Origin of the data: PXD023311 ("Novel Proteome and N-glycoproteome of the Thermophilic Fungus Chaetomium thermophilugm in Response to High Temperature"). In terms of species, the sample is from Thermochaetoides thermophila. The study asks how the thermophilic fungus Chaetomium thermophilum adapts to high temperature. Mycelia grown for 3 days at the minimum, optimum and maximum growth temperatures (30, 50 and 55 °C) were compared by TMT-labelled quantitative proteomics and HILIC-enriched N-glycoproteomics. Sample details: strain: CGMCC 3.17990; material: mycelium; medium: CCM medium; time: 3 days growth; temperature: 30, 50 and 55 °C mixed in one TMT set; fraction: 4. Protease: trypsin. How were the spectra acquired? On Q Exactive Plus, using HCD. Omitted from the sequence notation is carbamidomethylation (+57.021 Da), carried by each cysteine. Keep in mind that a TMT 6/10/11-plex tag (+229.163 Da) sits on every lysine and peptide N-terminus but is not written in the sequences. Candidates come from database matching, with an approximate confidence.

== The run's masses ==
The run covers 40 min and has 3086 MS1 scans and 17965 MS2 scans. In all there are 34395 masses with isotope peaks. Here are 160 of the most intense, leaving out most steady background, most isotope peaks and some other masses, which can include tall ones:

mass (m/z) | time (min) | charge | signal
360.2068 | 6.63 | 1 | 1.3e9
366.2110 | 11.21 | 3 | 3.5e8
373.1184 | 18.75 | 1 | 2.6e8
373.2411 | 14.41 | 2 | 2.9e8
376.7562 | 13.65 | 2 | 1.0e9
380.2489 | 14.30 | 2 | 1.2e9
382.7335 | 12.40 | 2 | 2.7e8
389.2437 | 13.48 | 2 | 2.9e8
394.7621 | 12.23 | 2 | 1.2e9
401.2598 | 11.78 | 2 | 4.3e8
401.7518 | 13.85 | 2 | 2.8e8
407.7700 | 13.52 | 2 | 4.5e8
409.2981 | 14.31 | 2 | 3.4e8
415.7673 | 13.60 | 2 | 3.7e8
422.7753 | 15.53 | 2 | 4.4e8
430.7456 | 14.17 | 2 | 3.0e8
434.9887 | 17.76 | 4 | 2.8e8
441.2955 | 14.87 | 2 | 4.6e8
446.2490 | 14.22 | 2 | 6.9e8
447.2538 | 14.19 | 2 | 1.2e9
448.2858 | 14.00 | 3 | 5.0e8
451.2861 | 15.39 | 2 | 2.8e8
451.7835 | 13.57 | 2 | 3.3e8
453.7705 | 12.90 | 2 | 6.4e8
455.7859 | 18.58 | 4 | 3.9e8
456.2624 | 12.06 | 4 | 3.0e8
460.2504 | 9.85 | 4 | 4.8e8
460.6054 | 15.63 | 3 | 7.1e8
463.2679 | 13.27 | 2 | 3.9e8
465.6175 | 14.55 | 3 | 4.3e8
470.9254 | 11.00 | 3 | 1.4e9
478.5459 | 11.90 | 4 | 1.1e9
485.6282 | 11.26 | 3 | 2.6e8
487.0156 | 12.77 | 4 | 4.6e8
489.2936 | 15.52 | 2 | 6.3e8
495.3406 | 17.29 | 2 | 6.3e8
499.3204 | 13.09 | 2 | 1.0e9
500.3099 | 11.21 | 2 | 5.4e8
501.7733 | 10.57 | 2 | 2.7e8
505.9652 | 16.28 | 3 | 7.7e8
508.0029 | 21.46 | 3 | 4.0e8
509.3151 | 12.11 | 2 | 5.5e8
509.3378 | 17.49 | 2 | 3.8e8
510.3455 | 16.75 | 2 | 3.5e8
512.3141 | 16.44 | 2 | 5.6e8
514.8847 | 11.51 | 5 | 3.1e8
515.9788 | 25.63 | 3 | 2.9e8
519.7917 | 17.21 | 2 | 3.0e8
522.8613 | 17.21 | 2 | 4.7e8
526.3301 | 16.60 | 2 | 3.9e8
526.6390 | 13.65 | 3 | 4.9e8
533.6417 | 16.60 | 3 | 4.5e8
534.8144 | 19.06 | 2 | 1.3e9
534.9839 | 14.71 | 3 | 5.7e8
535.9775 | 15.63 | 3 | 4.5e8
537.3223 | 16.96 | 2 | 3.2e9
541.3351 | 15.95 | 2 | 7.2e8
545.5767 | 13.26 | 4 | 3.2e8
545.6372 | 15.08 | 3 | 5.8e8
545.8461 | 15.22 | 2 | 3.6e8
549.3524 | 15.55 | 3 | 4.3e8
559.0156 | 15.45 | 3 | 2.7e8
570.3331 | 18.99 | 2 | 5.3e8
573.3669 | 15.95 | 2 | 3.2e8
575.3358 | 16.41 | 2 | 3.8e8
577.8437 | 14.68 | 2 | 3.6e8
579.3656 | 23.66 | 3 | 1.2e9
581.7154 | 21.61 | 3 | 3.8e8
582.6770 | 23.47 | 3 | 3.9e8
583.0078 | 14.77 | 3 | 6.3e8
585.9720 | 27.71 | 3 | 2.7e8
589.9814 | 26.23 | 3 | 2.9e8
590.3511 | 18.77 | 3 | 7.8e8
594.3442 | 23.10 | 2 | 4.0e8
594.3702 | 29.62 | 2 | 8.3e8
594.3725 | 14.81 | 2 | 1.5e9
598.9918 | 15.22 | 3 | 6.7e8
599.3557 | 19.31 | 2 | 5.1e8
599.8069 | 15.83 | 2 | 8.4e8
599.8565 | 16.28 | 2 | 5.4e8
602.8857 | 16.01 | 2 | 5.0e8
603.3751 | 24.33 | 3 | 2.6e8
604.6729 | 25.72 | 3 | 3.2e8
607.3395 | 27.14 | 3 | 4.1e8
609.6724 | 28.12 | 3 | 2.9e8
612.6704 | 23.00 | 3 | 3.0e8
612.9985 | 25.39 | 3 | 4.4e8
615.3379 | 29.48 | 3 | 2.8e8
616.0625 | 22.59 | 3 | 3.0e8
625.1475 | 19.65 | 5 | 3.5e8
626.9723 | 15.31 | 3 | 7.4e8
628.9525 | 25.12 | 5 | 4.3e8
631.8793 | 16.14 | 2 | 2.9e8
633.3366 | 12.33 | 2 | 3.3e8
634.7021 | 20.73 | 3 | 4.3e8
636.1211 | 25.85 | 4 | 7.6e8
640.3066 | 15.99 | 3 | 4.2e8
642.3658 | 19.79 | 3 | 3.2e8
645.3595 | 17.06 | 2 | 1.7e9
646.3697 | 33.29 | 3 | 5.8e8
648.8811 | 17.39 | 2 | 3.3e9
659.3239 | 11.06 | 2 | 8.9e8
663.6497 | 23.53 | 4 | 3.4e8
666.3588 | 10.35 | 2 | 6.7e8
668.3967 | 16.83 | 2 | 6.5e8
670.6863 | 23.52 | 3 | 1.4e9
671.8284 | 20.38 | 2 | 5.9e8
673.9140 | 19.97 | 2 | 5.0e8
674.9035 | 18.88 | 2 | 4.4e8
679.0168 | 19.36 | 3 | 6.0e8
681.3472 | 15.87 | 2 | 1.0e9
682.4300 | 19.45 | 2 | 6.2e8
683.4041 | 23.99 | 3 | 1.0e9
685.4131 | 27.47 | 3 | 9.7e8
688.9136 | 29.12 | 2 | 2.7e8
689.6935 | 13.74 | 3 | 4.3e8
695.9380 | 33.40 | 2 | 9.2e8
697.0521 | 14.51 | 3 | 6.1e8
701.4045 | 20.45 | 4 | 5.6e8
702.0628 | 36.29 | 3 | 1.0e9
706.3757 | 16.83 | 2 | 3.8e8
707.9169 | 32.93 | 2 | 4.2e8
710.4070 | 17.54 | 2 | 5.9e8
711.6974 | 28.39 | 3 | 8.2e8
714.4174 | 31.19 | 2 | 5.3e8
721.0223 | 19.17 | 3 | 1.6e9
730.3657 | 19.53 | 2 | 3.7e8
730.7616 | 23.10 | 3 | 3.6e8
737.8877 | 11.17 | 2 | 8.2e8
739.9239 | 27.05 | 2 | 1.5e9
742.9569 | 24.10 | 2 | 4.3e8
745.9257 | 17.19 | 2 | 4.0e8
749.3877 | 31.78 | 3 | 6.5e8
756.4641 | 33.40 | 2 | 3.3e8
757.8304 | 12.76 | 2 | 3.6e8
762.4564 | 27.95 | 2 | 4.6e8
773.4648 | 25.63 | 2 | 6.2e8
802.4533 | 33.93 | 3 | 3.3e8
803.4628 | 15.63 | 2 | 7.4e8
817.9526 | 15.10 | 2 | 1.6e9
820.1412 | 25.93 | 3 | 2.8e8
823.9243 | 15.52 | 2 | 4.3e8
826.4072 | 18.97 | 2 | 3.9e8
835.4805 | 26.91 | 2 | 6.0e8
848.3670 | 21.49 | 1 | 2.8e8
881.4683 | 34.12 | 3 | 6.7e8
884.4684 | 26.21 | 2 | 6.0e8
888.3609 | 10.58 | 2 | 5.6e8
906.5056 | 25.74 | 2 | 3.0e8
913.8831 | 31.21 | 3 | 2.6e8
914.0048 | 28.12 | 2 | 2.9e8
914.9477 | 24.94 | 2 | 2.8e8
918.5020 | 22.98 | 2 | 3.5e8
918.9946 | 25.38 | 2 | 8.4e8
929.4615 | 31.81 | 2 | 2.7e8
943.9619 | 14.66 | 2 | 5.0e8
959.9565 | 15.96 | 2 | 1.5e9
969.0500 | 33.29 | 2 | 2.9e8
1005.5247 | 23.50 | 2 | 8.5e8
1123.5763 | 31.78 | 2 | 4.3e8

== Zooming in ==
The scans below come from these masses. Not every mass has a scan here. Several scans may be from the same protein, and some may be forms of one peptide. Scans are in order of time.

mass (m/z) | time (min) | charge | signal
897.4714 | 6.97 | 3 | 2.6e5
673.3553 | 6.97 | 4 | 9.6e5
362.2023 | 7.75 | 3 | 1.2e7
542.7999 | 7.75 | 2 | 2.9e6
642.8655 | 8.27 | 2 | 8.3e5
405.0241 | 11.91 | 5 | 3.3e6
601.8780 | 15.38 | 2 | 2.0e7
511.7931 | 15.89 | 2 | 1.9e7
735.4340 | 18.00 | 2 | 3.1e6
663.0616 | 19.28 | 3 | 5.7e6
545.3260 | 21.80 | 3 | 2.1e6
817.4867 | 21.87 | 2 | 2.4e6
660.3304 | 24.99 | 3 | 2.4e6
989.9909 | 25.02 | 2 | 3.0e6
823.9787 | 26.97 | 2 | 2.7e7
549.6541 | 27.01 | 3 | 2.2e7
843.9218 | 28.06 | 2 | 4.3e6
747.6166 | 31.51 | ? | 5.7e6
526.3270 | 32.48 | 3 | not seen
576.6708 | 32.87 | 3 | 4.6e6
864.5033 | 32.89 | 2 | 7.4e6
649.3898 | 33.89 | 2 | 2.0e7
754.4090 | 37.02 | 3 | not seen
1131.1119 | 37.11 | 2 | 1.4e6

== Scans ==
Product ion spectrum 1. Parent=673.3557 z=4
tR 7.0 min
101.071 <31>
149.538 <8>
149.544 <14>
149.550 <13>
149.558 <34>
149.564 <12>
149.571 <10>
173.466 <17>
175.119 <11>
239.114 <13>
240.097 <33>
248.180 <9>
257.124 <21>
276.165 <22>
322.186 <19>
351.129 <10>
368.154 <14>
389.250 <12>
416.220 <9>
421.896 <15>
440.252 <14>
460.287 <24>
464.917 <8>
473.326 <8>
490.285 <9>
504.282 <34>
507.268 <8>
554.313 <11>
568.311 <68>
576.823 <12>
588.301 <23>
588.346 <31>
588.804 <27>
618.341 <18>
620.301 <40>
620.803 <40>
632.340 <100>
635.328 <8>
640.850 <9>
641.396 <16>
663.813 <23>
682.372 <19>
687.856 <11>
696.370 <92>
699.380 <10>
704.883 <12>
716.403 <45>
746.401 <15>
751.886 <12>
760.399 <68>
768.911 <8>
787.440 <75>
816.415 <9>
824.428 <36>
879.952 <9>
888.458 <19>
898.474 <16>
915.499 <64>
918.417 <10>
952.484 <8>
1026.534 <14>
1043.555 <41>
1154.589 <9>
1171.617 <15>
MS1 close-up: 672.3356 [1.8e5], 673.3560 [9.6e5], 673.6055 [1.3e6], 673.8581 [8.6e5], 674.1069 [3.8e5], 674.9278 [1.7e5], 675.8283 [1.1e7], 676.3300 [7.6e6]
What it could be:
1) RVHEQQQQQQQQQAQQAITR: 0.99
From: Glycosyltransferase family 28 N-terminal domain-containing protein (CTHT_0053400, G0SDY0, Chaetomium thermophilum)
Ion assignments: 101.071 (Imm-Q), 175.119 (y1), 257.124 (int QQ), 276.165 (y2), 389.250 (y3), 421.896 (b8+++), 440.252 (b5++), 460.287 (y4), 504.282 (b6++), 507.268 (b10+++), 568.311 (b7++), 588.346 (y5), 632.340 (b8++), 635.328 (b13+++), 687.856 (b9-NH3++), 696.370 (b9++), 699.380 (y6-NH3), 716.403 (y6), 751.886 (b10-NH3++), 760.399 (b10++), 787.440 (y7), 824.428 (b11++), 879.952 (b12-NH3++), 888.458 (b12++), 898.474 (y8-NH3), 915.499 (y8), 952.484 (b13++), 1026.534 (y9-NH3), 1043.555 (y9), 1154.589 (y10-NH3), 1171.617 (y10)

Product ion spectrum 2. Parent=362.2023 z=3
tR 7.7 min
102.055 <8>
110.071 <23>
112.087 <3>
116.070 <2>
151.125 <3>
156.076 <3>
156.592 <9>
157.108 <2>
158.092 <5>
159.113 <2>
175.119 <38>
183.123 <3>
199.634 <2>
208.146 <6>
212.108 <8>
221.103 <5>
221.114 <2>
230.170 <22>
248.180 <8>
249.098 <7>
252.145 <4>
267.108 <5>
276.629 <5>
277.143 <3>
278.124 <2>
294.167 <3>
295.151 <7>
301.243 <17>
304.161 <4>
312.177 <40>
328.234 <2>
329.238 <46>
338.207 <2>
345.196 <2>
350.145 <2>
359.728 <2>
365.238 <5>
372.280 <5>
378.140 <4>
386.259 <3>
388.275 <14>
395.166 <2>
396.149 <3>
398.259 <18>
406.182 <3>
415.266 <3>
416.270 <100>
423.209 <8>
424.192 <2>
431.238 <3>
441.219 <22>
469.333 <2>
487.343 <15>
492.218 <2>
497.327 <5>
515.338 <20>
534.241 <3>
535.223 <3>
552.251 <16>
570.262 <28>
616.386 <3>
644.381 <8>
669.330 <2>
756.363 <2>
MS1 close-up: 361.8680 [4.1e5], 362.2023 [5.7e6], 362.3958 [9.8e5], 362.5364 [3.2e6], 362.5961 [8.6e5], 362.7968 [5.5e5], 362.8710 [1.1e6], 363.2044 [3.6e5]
What it could be:
1) VSVEEHR: 0.99
From: Tryptophan--tRNA ligase, cytoplasmic (CTHT_0061760, G0SFE5, Chaetomium thermophilum)
Ion assignments: 102.055 (Imm-E), 110.071 (Imm-H), 112.087 (Imm-R-NH3), 156.592 (y2++), 157.108 (y1-H2O), 158.092 (y1-NH3), 175.119 (y1), 212.108 (y3-H2O++), 221.114 (y3++), 230.170 (whole tag), 249.098 (int EH-H2O), 267.108 (int EH), 276.629 (y4-H2O++), 294.167 (y2-H2O), 295.151 (y2-NH3), 301.243 (a1), 312.177 (y2), 329.238 (b1), 378.140 (int EEH-H2O), 388.275 (a2), 396.149 (int EEH), 398.259 (b2-H2O), 416.270 (b2), 423.209 (y3-H2O), 424.192 (y3-NH3), 441.219 (y3), 487.343 (a3), 497.327 (b3-H2O), 515.338 (b3), 552.251 (y4-H2O), 570.262 (y4), 616.386 (a4), 644.381 (b4), 669.330 (y5), 756.363 (y6)

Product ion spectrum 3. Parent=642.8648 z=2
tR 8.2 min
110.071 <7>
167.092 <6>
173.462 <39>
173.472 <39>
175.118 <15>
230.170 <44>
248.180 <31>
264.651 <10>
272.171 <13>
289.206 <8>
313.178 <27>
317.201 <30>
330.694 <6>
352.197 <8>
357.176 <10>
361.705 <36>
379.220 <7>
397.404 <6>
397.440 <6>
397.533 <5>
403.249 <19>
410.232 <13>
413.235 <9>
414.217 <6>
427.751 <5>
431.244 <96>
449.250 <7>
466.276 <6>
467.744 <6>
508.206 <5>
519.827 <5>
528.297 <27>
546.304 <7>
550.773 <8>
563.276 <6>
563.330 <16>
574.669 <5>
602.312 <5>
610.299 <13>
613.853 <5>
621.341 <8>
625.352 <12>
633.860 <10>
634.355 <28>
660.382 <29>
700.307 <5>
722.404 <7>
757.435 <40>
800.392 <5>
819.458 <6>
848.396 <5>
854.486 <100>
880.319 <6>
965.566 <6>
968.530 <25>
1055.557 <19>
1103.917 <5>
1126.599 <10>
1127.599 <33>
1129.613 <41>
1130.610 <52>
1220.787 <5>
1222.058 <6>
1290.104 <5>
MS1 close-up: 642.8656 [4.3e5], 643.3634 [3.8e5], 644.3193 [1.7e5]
What it could be:
1) SNPPPPPPPR: 0.99
From: Putative wiskott-aldrich syndrome protein (CTHT_0012580, G0S173, Chaetomium thermophilum)
Ion assignments: 175.118 (y1), 230.170 (whole tag), 272.171 (y2), 289.206 (a1), 317.201 (b1), 330.694 (y6++), 352.197 (y3-NH3), 379.220 (y7++), 403.249 (a2), 413.235 (b2-H2O), 414.217 (b2-NH3), 427.751 (y8++), 431.244 (b2), 449.250 (y4-NH3), 466.276 (y4), 528.297 (b3), 546.304 (y5-NH3), 563.330 (y5), 625.352 (b4), 633.860 (parent-H2O++), 634.355 (parent-NH3++), 660.382 (y6), 722.404 (b5), 757.435 (y7), 819.458 (b6), 854.486 (y8), 968.530 (y9)

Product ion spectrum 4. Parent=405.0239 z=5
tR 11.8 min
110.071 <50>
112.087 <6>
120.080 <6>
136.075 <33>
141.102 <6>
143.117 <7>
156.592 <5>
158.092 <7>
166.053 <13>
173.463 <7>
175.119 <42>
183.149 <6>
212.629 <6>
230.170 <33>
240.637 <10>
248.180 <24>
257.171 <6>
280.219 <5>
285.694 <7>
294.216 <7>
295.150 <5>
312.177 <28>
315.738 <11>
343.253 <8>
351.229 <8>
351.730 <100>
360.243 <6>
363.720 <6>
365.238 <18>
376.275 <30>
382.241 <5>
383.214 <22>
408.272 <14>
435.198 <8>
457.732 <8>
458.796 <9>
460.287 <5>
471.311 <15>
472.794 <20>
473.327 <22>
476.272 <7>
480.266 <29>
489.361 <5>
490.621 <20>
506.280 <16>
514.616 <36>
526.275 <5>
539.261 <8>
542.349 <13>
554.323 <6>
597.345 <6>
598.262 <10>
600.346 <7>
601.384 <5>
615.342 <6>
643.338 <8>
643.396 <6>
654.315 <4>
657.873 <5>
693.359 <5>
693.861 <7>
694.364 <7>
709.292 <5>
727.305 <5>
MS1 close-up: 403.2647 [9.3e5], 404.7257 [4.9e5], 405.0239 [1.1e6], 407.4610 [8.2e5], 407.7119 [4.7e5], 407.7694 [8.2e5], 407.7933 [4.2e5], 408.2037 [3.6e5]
What it could be:
1) KDIEYYRDPAHR: 0.99
From: Large ribosomal subunit protein uL15/eL18 domain-containing protein (CTHT_0072180, G0SFU6, Chaetomium thermophilum)
Ion assignments: 110.071 (Imm-H), 112.087 (Imm-R-NH3), 136.075 (Imm-Y), 156.592 (y2++), 158.092 (y1-NH3), 175.119 (y1), 230.170 (whole tag), 240.637 (y4++), 294.216 (b1++), 295.150 (y2-NH3), 312.177 (y2), 351.730 (b2++), 383.214 (y3), 408.272 (b3++), 435.198 (int YRD), 457.732 (y7++), 472.794 (b4++), 476.272 (b7+++), 480.266 (y4), 514.616 (b8+++), 539.261 (y8++), 554.323 (b5++), 598.262 (int YYRD)

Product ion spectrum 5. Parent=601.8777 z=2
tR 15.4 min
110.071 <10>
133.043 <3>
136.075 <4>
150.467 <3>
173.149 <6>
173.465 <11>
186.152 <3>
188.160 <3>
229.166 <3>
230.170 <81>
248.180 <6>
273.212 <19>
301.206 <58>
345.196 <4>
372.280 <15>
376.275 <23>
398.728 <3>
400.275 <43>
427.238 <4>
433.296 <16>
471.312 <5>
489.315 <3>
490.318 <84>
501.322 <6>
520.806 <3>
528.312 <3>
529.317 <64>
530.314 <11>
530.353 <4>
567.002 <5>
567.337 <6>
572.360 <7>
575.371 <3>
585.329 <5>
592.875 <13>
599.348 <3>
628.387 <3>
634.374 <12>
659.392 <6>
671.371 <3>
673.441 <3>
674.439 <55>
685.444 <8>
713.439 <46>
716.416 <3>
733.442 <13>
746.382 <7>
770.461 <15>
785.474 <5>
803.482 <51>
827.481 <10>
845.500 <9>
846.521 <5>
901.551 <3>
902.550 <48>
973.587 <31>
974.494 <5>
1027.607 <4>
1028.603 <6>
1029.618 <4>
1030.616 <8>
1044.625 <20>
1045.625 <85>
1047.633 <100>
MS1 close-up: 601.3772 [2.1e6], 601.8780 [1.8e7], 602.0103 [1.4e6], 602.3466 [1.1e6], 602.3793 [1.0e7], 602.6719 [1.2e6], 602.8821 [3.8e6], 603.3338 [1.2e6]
What it could be:
1) AVEAIGGK: 0.80
From: Large ribosomal subunit protein uL15/eL18 domain-containing protein (CTHT_0072180, G0SFU6, Chaetomium thermophilum), if the peptide is right
Ion assignments: 230.170 (whole tag), 273.212 (a1), 301.206 (b1), 372.280 (a2), 376.275 (y1), 400.275 (b2), 433.296 (y2), 490.318 (y3), 501.322 (a3), 529.317 (b3), 592.875 (parent-H2O++), 674.439 (y5), 685.444 (a5), 713.439 (b5), 770.461 (b6), 785.474 (y6-H2O), 803.482 (y6), 827.481 (b7), 902.550 (y7)

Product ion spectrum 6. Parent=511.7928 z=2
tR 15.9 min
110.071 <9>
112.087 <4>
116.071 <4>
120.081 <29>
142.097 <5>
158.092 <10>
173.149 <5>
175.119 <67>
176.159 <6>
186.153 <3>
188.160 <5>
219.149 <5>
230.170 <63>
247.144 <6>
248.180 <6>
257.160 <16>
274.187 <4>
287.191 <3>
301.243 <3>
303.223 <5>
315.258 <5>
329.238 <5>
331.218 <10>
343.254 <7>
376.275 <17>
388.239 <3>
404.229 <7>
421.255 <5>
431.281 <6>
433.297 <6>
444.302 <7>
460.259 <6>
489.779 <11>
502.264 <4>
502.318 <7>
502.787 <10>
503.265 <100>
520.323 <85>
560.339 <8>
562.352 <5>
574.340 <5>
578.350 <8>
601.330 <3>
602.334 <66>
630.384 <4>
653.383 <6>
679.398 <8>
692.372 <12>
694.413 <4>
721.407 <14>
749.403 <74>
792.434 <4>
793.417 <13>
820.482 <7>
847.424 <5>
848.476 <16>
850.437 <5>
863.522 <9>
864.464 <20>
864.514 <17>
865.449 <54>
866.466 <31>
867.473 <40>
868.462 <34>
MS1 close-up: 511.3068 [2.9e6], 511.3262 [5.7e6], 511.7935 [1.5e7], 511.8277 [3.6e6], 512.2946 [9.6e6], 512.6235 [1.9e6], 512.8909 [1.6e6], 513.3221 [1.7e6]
What it could be:
1) TGDVFVR: 0.99
From: Exportin-T (CTHT_0070330, G0SHK4, Chaetomium thermophilum)
Ion assignments: 112.087 (Imm-R-NH3), 120.081 (Imm-F), 158.092 (y1-NH3), 175.119 (y1), 219.149 (int VF-CO), 230.170 (whole tag), 247.144 (int VF), 257.160 (y2-NH3), 274.187 (y2), 303.223 (a1), 331.218 (b1), 388.239 (b2), 404.229 (y3-NH3), 421.255 (y3), 502.787 (parent-H2O++), 503.265 (b3), 520.323 (y4), 574.340 (a4), 602.334 (b4), 692.372 (y6), 721.407 (a5), 749.403 (b5), 848.476 (b6)

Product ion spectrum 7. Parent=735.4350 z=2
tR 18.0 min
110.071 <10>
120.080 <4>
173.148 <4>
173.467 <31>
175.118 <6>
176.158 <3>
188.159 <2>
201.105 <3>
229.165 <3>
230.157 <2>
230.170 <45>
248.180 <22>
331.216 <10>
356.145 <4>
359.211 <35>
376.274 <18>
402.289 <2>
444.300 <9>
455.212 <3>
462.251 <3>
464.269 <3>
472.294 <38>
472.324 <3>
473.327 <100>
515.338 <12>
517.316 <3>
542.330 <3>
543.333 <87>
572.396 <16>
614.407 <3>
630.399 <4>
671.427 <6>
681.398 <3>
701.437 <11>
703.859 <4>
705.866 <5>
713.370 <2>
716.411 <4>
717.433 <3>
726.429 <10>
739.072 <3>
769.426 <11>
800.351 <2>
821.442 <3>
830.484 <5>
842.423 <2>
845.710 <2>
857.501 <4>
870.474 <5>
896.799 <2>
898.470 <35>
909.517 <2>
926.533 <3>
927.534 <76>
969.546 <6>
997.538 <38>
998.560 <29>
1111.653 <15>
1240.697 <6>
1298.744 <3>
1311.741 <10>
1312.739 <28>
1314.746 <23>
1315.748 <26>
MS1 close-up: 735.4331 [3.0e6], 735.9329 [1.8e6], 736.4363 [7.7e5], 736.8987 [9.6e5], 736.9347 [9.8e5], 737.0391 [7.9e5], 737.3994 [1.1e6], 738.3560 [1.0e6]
What it could be:
1) ELAPEEVPK: 0.99
From: Trehalose-6-phosphate synthase (CTHT_0019220, G0S308, Chaetomium thermophilum)
Ion assignments: 230.170 (whole tag), 331.216 (a1), 356.145 (int PEE), 359.211 (b1), 376.274 (y1), 444.300 (a2), 455.212 (int PEEV), 464.269 (y6++), 472.294 (b2), 473.327 (y2), 515.338 (a3), 543.333 (b3), 572.396 (y3), 701.437 (y4), 726.429 (parent-H2O++), 769.426 (b5), 830.484 (y5), 870.474 (a6), 898.470 (b6), 909.517 (y6-H2O), 927.534 (y6), 969.546 (a7), 997.538 (b7), 1111.653 (y8)

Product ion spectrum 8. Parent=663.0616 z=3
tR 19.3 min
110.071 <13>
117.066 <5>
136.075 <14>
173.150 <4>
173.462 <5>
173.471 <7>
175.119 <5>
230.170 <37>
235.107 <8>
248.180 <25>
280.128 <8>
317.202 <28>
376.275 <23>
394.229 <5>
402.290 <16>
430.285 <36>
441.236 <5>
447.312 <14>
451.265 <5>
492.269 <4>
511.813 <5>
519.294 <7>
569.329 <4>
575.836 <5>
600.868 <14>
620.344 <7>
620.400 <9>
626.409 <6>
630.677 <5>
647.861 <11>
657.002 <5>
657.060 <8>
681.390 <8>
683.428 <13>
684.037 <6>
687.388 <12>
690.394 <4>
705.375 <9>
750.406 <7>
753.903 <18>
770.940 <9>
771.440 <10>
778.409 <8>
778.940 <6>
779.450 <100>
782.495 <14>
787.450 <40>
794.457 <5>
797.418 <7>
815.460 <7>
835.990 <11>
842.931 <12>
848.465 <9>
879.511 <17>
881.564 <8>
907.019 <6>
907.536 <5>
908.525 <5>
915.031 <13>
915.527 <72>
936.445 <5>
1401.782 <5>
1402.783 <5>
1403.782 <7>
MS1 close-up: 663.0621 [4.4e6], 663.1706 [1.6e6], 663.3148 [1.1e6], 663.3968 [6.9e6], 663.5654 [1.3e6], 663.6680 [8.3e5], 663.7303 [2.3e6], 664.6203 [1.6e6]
What it could be:
1) SIPVGVVYRPNEAK: 0.99
From: PB1 domain-containing protein (CTHT_0071400, G0SFM7, Chaetomium thermophilum)
Ion assignments: 136.075 (Imm-Y), 230.170 (whole tag), 317.202 (b1), 376.275 (y1), 394.229 (y5++), 402.290 (a2), 430.285 (b2), 447.312 (y2), 600.868 (b9++), 626.409 (b4), 657.060 (parent-H2O+++), 681.390 (y10++), 683.428 (b5), 690.394 (y4), 770.940 (b12++), 771.440 (b12++ isotope), 779.450 (y12++), 782.495 (b6), 787.450 (y5), 835.990 (y13++), 881.564 (b7)

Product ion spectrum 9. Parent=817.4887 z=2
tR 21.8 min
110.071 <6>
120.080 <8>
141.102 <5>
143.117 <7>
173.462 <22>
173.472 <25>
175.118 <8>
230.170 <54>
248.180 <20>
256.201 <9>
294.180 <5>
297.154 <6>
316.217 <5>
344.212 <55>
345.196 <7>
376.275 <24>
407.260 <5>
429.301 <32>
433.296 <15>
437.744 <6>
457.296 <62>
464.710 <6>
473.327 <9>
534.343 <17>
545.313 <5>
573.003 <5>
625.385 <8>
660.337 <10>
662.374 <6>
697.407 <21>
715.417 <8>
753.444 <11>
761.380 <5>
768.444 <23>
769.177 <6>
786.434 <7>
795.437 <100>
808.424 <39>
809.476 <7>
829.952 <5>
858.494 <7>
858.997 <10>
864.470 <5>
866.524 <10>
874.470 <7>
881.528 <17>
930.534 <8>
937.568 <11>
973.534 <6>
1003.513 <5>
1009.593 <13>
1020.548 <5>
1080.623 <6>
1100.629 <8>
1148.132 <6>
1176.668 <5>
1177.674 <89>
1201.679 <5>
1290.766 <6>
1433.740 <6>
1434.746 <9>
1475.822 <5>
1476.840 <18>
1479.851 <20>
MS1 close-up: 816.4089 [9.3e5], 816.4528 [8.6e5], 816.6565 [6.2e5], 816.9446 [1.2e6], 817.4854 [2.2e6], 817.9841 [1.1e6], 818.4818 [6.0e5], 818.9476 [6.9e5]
What it could be:
1) NIPAQLAYTGK: 0.99
From: DUF155 domain-containing protein (CTHT_0026180, G0S6B7, Chaetomium thermophilum)
Ion assignments: 230.170 (whole tag), 297.154 (int PAQ), 316.217 (a1), 344.212 (b1), 376.275 (y1), 429.301 (a2), 433.296 (y2), 457.296 (b2), 534.343 (y3), 625.385 (b4), 697.407 (y4), 753.444 (b5), 768.444 (y5), 866.524 (b6), 881.528 (y6), 937.568 (b7), 1009.593 (y7), 1080.623 (y8), 1100.629 (b8), 1177.674 (y9), 1201.679 (b9), 1290.766 (y10)

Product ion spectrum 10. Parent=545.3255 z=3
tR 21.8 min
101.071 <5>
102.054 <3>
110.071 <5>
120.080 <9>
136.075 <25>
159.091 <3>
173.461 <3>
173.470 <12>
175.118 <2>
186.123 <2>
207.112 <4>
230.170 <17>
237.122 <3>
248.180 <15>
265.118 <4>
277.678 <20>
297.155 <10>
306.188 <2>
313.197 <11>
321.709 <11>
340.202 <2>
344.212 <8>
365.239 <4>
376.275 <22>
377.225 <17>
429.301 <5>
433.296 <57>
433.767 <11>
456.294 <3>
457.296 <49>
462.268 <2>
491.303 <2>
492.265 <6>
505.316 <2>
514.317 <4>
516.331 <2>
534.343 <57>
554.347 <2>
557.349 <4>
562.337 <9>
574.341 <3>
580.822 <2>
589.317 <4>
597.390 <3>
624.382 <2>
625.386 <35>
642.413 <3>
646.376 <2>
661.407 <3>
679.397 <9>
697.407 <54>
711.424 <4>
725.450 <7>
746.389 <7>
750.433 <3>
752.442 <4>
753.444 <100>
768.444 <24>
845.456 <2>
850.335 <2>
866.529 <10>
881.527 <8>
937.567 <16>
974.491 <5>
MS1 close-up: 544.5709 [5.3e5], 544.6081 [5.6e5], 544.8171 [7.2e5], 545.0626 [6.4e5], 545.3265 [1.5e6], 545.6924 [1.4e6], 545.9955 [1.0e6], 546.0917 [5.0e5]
The same neutral mass as scan 9, at another charge and at about the same time. Shared peaks include that scan's b6, b7, y1, y2, y3, y4, y5 and y6.
What it could be:
1) NIPAQLAYTGK: 0.99
From: DUF155 domain-containing protein (CTHT_0026180, G0S6B7, Chaetomium thermophilum)
Ion assignments: 101.071 (Imm-Q), 136.075 (Imm-Y), 230.170 (whole tag), 237.122 (int YT-CO), 265.118 (int YT), 297.155 (int PAQ), 340.202 (y4-H2O++), 344.212 (b1), 376.275 (y1), 429.301 (a2), 433.296 (y2), 457.296 (b2), 516.331 (y3-H2O), 534.343 (y3), 554.347 (b3), 597.390 (a4), 625.386 (b4), 679.397 (y4-H2O), 697.407 (y4), 725.450 (a5), 750.433 (y5-H2O), 753.444 (b5), 768.444 (y5), 866.529 (b6), 881.527 (y6), 937.567 (b7)

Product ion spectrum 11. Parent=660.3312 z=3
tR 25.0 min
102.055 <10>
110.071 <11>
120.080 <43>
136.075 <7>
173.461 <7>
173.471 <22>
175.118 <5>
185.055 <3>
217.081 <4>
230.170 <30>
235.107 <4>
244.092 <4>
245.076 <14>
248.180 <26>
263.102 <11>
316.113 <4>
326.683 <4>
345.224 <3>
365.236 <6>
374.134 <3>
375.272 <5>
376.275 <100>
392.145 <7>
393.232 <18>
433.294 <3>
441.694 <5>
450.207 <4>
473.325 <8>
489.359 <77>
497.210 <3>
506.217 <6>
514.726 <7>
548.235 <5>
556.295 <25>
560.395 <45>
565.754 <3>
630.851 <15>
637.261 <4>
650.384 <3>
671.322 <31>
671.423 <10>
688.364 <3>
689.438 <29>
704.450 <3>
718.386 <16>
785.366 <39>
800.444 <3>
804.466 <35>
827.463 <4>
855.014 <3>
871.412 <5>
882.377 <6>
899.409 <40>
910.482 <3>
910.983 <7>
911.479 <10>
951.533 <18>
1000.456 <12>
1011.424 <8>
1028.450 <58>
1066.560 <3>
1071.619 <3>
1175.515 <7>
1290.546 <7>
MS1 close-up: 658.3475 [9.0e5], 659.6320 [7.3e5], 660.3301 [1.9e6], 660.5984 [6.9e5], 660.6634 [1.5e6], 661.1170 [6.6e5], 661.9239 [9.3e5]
What it could be:
1) YYDNNEFDEALK: 0.99
From: PB1 domain-containing protein (CTHT_0071400, G0SFM7, Chaetomium thermophilum)
Ion assignments: 102.055 (Imm-E), 120.080 (Imm-F), 136.075 (Imm-Y), 217.081 (int DE-CO), 230.170 (whole tag), 235.107 (int FD-CO), 244.092 (int NE), 245.076 (int DE), 263.102 (int FD), 316.113 (int DEA), 345.224 (y4++), 365.236 (a1), 374.134 (int EFD-H2O), 376.275 (y1), 392.145 (int EFD), 393.232 (b1), 489.359 (y2), 556.295 (b2), 560.395 (y3), 671.322 (b3), 671.423 (y4-H2O), 689.438 (y4), 785.366 (b4), 804.466 (y5), 871.412 (a5), 882.377 (b5-NH3), 899.409 (b5), 951.533 (y6), 1000.456 (a6), 1011.424 (b6-NH3), 1028.450 (b6), 1175.515 (b7), 1290.546 (b8)

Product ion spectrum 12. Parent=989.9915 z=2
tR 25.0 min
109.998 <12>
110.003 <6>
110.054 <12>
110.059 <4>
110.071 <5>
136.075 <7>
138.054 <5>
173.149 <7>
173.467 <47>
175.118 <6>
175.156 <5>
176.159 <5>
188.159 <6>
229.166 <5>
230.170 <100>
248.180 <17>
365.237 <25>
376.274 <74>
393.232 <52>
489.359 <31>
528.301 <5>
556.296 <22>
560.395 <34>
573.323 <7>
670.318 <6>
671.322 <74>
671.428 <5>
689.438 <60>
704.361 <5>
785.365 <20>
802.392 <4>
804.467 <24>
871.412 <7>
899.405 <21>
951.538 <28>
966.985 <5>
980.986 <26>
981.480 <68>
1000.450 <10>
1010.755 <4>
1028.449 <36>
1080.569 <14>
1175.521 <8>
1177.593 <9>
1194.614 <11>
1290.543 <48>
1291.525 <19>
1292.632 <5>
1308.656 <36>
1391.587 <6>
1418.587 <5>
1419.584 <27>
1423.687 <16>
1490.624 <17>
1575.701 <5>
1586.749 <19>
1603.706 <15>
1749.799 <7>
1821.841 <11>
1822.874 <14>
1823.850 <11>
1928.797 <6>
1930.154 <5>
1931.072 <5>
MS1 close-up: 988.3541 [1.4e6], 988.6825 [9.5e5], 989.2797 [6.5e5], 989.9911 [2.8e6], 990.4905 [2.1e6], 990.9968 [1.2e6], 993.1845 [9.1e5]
Same neutral mass as scan 11, in a different charge state and at about the same time. Recurring here: that scan's b7, b8, y1, y2, y3, y4, y5 and y6.
What it could be:
1) YYDNNEFDEALK: 0.99
From: PB1 domain-containing protein (CTHT_0071400, G0SFM7, Chaetomium thermophilum)
Ion assignments: 136.075 (Imm-Y), 230.170 (whole tag), 365.237 (a1), 376.274 (y1), 393.232 (b1), 489.359 (y2), 528.301 (a2), 556.296 (b2), 560.395 (y3), 671.322 (b3), 671.428 (y4-H2O), 689.438 (y4), 785.365 (b4), 804.467 (y5), 871.412 (a5), 899.405 (b5), 951.538 (y6), 980.986 (parent-H2O++), 981.480 (parent-NH3++), 1000.450 (a6), 1028.449 (b6), 1080.569 (y7), 1175.521 (b7), 1177.593 (y8-NH3), 1194.614 (y8), 1290.543 (b8), 1308.656 (y9), 1391.587 (a9), 1419.584 (b9), 1423.687 (y10), 1490.624 (b10), 1586.749 (y11), 1603.706 (b11)

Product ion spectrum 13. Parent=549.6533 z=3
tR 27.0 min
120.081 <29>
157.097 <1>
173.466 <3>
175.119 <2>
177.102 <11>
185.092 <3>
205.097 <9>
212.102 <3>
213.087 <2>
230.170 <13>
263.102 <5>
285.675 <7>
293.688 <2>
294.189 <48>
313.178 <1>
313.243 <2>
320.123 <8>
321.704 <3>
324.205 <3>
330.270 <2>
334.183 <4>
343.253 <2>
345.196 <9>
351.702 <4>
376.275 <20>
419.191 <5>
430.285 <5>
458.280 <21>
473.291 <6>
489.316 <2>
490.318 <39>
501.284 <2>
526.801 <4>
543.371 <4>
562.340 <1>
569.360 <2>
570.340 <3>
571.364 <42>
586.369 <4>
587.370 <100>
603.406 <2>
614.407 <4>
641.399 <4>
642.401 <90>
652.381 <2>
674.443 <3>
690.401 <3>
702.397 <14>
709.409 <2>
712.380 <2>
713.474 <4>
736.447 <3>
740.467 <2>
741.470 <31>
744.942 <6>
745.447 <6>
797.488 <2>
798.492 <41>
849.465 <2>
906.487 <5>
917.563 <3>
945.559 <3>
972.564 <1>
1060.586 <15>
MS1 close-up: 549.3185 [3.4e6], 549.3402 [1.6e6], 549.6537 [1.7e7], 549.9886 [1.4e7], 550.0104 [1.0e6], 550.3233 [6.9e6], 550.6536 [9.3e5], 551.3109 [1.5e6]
What it could be:
1) DIIAVGFDPNK: 0.99
From: Tryptophan--tRNA ligase, cytoplasmic (CTHT_0061760, G0SFE5, Chaetomium thermophilum)
Ion assignments: 120.081 (Imm-F), 157.097 (int VG), 177.102 (int GF-CO), 185.092 (int DP-CO), 205.097 (int GF), 212.102 (int PN), 213.087 (int DP), 230.170 (whole tag), 263.102 (int FD), 285.675 (y3-NH3++), 294.189 (y3++), 320.123 (int GFD), 345.196 (b1), 351.702 (y4++), 376.275 (y1), 419.191 (int VGFD), 430.285 (a2), 458.280 (b2), 473.291 (y2-NH3), 490.318 (y2), 543.371 (a3), 569.360 (y3-H2O), 570.340 (y3-NH3), 571.364 (b3), 587.370 (y3), 614.407 (a4), 642.401 (b4), 702.397 (y4), 713.474 (a5), 741.470 (b5), 798.492 (b6), 849.465 (y5), 906.487 (y6), 917.563 (a7), 945.559 (b7), 1060.586 (b8)

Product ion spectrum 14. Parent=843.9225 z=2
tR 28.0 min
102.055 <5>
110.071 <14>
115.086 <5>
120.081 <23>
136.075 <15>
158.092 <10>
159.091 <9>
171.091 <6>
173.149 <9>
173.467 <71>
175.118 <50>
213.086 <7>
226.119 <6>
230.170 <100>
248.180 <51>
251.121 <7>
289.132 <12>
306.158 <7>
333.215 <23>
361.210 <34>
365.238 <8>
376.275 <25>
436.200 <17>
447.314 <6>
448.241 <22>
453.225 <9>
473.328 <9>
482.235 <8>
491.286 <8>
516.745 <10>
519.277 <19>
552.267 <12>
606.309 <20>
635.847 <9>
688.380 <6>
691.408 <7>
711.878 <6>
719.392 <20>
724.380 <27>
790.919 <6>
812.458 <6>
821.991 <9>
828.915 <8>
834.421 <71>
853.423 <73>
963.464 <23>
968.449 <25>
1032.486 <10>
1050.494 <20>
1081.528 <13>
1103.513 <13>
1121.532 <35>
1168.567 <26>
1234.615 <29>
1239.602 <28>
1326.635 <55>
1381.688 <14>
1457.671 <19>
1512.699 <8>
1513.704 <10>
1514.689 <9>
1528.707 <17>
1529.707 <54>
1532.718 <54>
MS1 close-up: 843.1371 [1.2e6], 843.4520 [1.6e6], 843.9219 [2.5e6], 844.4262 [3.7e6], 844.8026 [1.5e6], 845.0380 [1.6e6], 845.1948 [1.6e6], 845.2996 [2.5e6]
What it could be:
1) MSASIDESAIFMR: 0.99
From: Tryptophan--tRNA ligase, cytoplasmic (CTHT_0061760, G0SFE5, Chaetomium thermophilum)
Ion assignments: 102.055 (Imm-E), 120.081 (Imm-F), 158.092 (y1-NH3), 175.118 (y1), 230.170 (whole tag), 289.132 (y2-NH3), 306.158 (y2), 333.215 (a1), 361.210 (b1), 436.200 (y3-NH3), 448.241 (b2), 453.225 (y3), 491.286 (a3), 519.277 (b3), 606.309 (b4), 719.392 (b5), 724.380 (y6), 834.421 (b6), 853.423 (y7), 963.464 (b7), 968.449 (y8), 1032.486 (b8-H2O), 1050.494 (b8), 1081.528 (y9), 1103.513 (b9-H2O), 1121.532 (b9), 1168.567 (y10), 1234.615 (b10), 1239.602 (y11), 1326.635 (y12), 1381.688 (b11)

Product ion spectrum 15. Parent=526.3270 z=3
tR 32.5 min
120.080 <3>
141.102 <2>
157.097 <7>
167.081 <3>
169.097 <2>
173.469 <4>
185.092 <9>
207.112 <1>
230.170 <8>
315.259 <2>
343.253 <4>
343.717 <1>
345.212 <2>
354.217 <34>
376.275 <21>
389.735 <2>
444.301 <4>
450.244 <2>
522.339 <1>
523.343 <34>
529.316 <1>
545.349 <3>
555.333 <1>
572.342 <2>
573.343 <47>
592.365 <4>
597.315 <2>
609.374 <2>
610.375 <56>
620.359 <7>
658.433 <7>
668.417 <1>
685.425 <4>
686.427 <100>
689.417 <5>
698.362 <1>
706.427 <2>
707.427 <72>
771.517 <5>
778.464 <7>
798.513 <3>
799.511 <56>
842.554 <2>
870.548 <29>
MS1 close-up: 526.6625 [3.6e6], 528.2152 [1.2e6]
What it could be:
1) LTELLAPSFK: 0.99
From: Glycosyltransferase family 28 N-terminal domain-containing protein (CTHT_0053400, G0SDY0, Chaetomium thermophilum)
Ion assignments: 120.080 (Imm-F), 141.102 (int AP-CO), 157.097 (int PS-CO), 167.081 (int PS-H2O), 169.097 (int AP), 185.092 (int PS), 230.170 (whole tag), 315.259 (a1), 343.253 (b1), 345.212 (y4-H2O++), 354.217 (y4++), 376.275 (y1), 389.735 (y5++), 444.301 (b2), 523.343 (y2), 545.349 (a3), 555.333 (b3-H2O), 573.343 (b3), 592.365 (y3-H2O), 610.375 (y3), 658.433 (a4), 668.417 (b4-H2O), 686.427 (b4), 689.417 (y4-H2O), 707.427 (y4), 771.517 (a5), 778.464 (y5), 799.511 (b5), 842.554 (a6), 870.548 (b6)

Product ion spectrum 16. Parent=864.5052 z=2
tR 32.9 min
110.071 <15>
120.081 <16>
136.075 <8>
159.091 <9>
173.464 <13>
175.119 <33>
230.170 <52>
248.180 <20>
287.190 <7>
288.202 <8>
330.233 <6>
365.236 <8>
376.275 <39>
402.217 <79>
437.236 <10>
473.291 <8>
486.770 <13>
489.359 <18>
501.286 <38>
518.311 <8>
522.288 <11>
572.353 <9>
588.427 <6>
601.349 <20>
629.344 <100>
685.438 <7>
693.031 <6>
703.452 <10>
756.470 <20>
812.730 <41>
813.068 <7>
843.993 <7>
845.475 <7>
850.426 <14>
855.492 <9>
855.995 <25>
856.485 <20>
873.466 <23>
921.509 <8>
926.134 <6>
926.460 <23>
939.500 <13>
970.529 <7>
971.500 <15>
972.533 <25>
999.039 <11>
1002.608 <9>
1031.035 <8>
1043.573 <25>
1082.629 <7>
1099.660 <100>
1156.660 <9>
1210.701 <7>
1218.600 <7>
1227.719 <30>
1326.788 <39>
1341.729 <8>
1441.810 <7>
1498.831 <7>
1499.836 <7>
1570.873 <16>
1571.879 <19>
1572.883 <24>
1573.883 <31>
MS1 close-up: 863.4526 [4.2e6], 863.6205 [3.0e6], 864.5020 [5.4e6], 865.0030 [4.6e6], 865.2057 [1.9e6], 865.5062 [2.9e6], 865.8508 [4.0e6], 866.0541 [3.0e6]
What it could be:
1) GDVQPFVALGQVLR: 0.99
From: Glycosyltransferase family 28 N-terminal domain-containing protein (CTHT_0053400, G0SDY0, Chaetomium thermophilum)
Ion assignments: 120.081 (Imm-F), 175.119 (y1), 230.170 (whole tag), 287.190 (b1), 288.202 (y2), 402.217 (b2), 473.291 (a3), 501.286 (b3), 572.353 (y5), 601.349 (a4), 629.344 (b4), 685.438 (y6), 756.470 (y7), 845.475 (a6), 855.492 (parent-H2O++), 855.995 (parent-NH3++), 873.466 (b6), 972.533 (b7), 1002.608 (y9), 1043.573 (b8), 1082.629 (y10-NH3), 1099.660 (y10), 1156.660 (b9), 1210.701 (y11-NH3), 1227.719 (y11), 1326.788 (y12), 1341.729 (b11), 1441.810 (y13)

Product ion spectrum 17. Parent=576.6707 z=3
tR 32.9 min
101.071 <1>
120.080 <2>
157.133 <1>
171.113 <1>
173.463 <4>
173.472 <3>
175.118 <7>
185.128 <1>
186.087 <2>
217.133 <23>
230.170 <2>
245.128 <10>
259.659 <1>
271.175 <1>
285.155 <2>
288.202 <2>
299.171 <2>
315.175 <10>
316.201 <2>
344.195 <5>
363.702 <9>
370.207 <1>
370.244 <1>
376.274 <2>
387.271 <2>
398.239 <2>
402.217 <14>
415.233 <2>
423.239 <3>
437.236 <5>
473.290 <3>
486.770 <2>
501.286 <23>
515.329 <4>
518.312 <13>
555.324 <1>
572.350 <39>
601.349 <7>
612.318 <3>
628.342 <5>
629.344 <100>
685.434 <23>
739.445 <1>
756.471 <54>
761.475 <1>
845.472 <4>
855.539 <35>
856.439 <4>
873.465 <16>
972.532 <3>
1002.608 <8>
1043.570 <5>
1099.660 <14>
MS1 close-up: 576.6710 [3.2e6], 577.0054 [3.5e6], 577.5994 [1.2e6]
The same neutral mass as scan 16, at another charge and at about the same time. Recurring here: scan 16's b8, y1, y2, y5, y6, y7, y9 and y10.
What it could be:
1) GDVQPFVALGQVLR: 0.99
From: Glycosyltransferase family 28 N-terminal domain-containing protein (CTHT_0053400, G0SDY0, Chaetomium thermophilum)
Ion assignments: 101.071 (Imm-Q), 120.080 (Imm-F), 157.133 (int AL-CO), 171.113 (int VA), 175.118 (y1), 185.128 (int AL), 186.087 (int GQ), 217.133 (int PF-CO), 230.170 (whole tag), 245.128 (int PF), 271.175 (y2-NH3), 285.155 (int GQV), 288.202 (y2), 299.171 (int LGQ), 344.195 (int PFV), 370.207 (int ALGQ), 370.244 (y3-NH3), 387.271 (y3), 398.239 (int LGQV), 402.217 (b2), 415.233 (int PFVA), 473.290 (a3), 501.286 (b3), 515.329 (y4), 555.324 (y5-NH3), 572.350 (y5), 601.349 (a4), 612.318 (b4-NH3), 629.344 (b4), 685.434 (y6), 739.445 (y7-NH3), 756.471 (y7), 845.472 (a6), 855.539 (y8), 856.439 (b6-NH3), 873.465 (b6), 972.532 (b7), 1002.608 (y9), 1043.570 (b8), 1099.660 (y10)

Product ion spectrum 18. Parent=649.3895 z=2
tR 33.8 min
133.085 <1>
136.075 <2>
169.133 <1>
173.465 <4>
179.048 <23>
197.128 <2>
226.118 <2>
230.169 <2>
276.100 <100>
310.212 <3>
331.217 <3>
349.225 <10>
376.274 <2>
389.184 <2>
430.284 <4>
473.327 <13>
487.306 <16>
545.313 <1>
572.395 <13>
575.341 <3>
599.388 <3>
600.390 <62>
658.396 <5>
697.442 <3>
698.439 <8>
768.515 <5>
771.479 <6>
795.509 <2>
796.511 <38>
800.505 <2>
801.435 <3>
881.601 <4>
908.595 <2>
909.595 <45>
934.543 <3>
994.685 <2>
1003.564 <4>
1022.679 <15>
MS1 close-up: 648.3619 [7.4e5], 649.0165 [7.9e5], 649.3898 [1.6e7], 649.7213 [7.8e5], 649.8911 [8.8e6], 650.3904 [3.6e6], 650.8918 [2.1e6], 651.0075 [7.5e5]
What it could be:
1) TVGIPVLIPC: 0.99
From: Tryptophan--tRNA ligase, cytoplasmic (CTHT_0061760, G0SFE5, Chaetomium thermophilum)
Ion assignments: 169.133 (int PV-CO), 179.048 (y1), 197.128 (int PV), 230.169 (whole tag), 276.100 (y2), 310.212 (int IPV), 331.217 (b1), 389.184 (y3), 430.284 (b2), 487.306 (b3), 572.395 (a4), 600.390 (b4), 697.442 (b5), 768.515 (a6), 796.511 (b6), 881.601 (a7), 909.595 (b7), 994.685 (a8), 1022.679 (b8)

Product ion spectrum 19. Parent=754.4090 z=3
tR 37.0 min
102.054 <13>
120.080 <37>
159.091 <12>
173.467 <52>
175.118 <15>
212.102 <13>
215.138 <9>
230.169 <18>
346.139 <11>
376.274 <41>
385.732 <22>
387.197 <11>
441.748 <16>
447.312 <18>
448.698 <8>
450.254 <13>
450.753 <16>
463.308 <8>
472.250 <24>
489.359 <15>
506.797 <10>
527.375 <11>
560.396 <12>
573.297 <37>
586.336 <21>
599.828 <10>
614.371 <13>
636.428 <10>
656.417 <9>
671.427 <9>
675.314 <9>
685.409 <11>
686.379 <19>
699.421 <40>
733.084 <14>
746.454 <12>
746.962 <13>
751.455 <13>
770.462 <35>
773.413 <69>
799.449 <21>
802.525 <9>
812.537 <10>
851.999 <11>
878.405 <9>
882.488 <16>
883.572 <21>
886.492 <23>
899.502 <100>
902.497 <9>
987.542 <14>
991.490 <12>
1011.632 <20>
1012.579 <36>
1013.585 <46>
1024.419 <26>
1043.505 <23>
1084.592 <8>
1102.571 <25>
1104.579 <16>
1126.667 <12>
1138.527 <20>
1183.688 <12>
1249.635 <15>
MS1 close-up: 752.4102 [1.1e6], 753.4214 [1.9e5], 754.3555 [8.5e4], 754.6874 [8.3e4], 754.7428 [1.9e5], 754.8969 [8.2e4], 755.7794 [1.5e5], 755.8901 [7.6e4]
What it could be:
1) VEAGLAELFDTLSLTPAER: 0.99
From: Small ribosomal subunit protein uS4m (CTHT_0032490, G0S573, Chaetomium thermophilum)
Ion assignments: 102.054 (Imm-E), 120.080 (Imm-F), 175.118 (y1), 215.138 (int TL), 230.169 (whole tag), 472.250 (y4), 573.297 (y5), 586.336 (b4), 671.427 (a5), 686.379 (y6), 699.421 (b5), 770.462 (b6), 773.413 (y7), 886.492 (y8), 899.502 (b7), 987.542 (y9), 1012.579 (b8), 1102.571 (y10), 1249.635 (y11)

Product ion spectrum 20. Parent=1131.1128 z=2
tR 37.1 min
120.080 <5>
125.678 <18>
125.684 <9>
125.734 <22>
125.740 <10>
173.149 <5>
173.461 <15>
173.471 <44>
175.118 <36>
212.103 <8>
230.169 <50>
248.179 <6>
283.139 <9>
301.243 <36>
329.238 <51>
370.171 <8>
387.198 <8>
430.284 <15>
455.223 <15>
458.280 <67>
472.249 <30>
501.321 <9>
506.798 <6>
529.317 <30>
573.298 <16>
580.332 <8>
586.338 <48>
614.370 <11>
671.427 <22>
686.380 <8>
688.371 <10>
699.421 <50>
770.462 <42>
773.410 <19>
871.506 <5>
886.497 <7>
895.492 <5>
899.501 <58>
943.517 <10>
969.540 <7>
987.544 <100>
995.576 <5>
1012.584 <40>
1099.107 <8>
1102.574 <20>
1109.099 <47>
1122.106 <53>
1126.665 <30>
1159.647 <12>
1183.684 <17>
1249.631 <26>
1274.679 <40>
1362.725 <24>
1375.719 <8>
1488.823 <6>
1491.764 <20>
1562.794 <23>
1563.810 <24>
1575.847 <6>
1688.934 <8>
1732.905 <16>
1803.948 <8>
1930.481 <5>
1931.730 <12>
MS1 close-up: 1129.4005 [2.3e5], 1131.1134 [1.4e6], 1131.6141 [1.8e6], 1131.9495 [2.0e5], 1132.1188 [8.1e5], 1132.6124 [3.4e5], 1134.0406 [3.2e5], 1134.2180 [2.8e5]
The same neutral mass as scan 19, in a different charge state and at about the same time. Recurring here: scan 19's y4, y5, y6, y7, y8, y9, y10 and y11.
What it could be:
1) VEAGLAELFDTLSLTPAER: 0.99
From: Small ribosomal subunit protein uS4m (CTHT_0032490, G0S573, Chaetomium thermophilum)
Ion assignments: 120.080 (Imm-F), 175.118 (y1), 230.169 (whole tag), 301.243 (a1), 329.238 (b1), 430.284 (a2), 455.223 (y4-NH3), 458.280 (b2), 472.249 (y4), 501.321 (a3), 529.317 (b3), 573.298 (y5), 586.338 (b4), 671.427 (a5), 686.380 (y6), 699.421 (b5), 770.462 (b6), 773.410 (y7), 871.506 (a7), 886.497 (y8), 899.501 (b7), 969.540 (y9-H2O), 987.544 (y9), 1012.584 (b8), 1102.574 (y10), 1122.106 (parent-H2O++), 1159.647 (b9), 1249.631 (y11), 1274.679 (b10), 1362.725 (y12), 1375.719 (b11), 1488.823 (b12), 1491.764 (y13), 1562.794 (y14), 1563.810 (y14 isotope), 1575.847 (b13), 1688.934 (b14), 1732.905 (y16), 1803.948 (y17)

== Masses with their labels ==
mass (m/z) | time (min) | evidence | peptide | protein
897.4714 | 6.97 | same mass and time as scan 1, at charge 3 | RVHEQQQQQQQQQAQQAITR | Glycosyltransferase family 28 N-terminal domain-containing protein (G0SDY0)
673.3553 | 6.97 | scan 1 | RVHEQQQQQQQQQAQQAITR | Glycosyltransferase family 28 N-terminal domain-containing protein (G0SDY0)
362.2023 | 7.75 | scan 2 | VSVEEHR | Tryptophan--tRNA ligase, cytoplasmic (G0SFE5)
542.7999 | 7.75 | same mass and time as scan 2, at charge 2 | VSVEEHR | Tryptophan--tRNA ligase, cytoplasmic (G0SFE5)
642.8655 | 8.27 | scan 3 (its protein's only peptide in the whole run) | SNPPPPPPPR | Putative wiskott-aldrich syndrome protein (G0S173) (rests on one peptide)
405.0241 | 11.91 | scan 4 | KDIEYYRDPAHR | Large ribosomal subunit protein uL15/eL18 domain-containing protein (G0SFU6)
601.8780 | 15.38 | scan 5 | AVEAIGGK (uncertain) | Large ribosomal subunit protein uL15/eL18 domain-containing protein (G0SFU6), if the peptide is right
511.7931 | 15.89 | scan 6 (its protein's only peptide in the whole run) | TGDVFVR | Exportin-T (G0SHK4) (rests on one peptide)
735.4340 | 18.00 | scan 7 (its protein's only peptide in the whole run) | ELAPEEVPK | Trehalose-6-phosphate synthase (G0S308) (rests on one peptide)
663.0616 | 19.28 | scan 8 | SIPVGVVYRPNEAK | PB1 domain-containing protein (G0SFM7)
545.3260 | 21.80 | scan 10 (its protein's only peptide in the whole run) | NIPAQLAYTGK | DUF155 domain-containing protein (G0S6B7) (rests on one peptide)
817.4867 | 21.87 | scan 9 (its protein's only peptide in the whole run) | NIPAQLAYTGK | DUF155 domain-containing protein (G0S6B7) (rests on one peptide)
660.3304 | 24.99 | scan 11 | YYDNNEFDEALK | PB1 domain-containing protein (G0SFM7)
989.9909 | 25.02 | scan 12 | YYDNNEFDEALK | PB1 domain-containing protein (G0SFM7)
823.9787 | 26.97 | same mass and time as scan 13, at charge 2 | DIIAVGFDPNK | Tryptophan--tRNA ligase, cytoplasmic (G0SFE5)
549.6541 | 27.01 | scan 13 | DIIAVGFDPNK | Tryptophan--tRNA ligase, cytoplasmic (G0SFE5)
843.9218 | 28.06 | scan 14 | MSASIDESAIFMR | Tryptophan--tRNA ligase, cytoplasmic (G0SFE5)
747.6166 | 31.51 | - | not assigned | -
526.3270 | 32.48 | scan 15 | LTELLAPSFK | Glycosyltransferase family 28 N-terminal domain-containing protein (G0SDY0)
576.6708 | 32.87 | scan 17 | GDVQPFVALGQVLR | Glycosyltransferase family 28 N-terminal domain-containing protein (G0SDY0)
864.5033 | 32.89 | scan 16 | GDVQPFVALGQVLR | Glycosyltransferase family 28 N-terminal domain-containing protein (G0SDY0)
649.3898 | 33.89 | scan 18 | TVGIPVLIPC | Tryptophan--tRNA ligase, cytoplasmic (G0SFE5)
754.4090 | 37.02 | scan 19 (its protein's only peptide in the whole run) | VEAGLAELFDTLSLTPAER | Small ribosomal subunit protein uS4m (G0S573) (rests on one peptide)
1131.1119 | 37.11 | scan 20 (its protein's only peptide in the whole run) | VEAGLAELFDTLSLTPAER | Small ribosomal subunit protein uS4m (G0S573) (rests on one peptide)

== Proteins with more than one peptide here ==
- Scans 1, 15, 16 and 17: 3 peptides of Glycosyltransferase family 28 N-terminal domain-containing protein (CTHT_0053400, G0SDY0, Chaetomium thermophilum). These scans cover residues 69-78, 131-144 and 1046-1065 of its 1271 residues.
- Scans 2, 13, 14 and 18: 4 peptides of Tryptophan--tRNA ligase, cytoplasmic (CTHT_0061760, G0SFE5, Chaetomium thermophilum). These scans cover residues 163-173, 244-253, 293-305 and 325-331 of its 492 residues.
- Scans 8, 11 and 12: 2 peptides of PB1 domain-containing protein (CTHT_0071400, G0SFM7, Chaetomium thermophilum). These scans cover residues 16-27 and 173-186 of its 503 residues.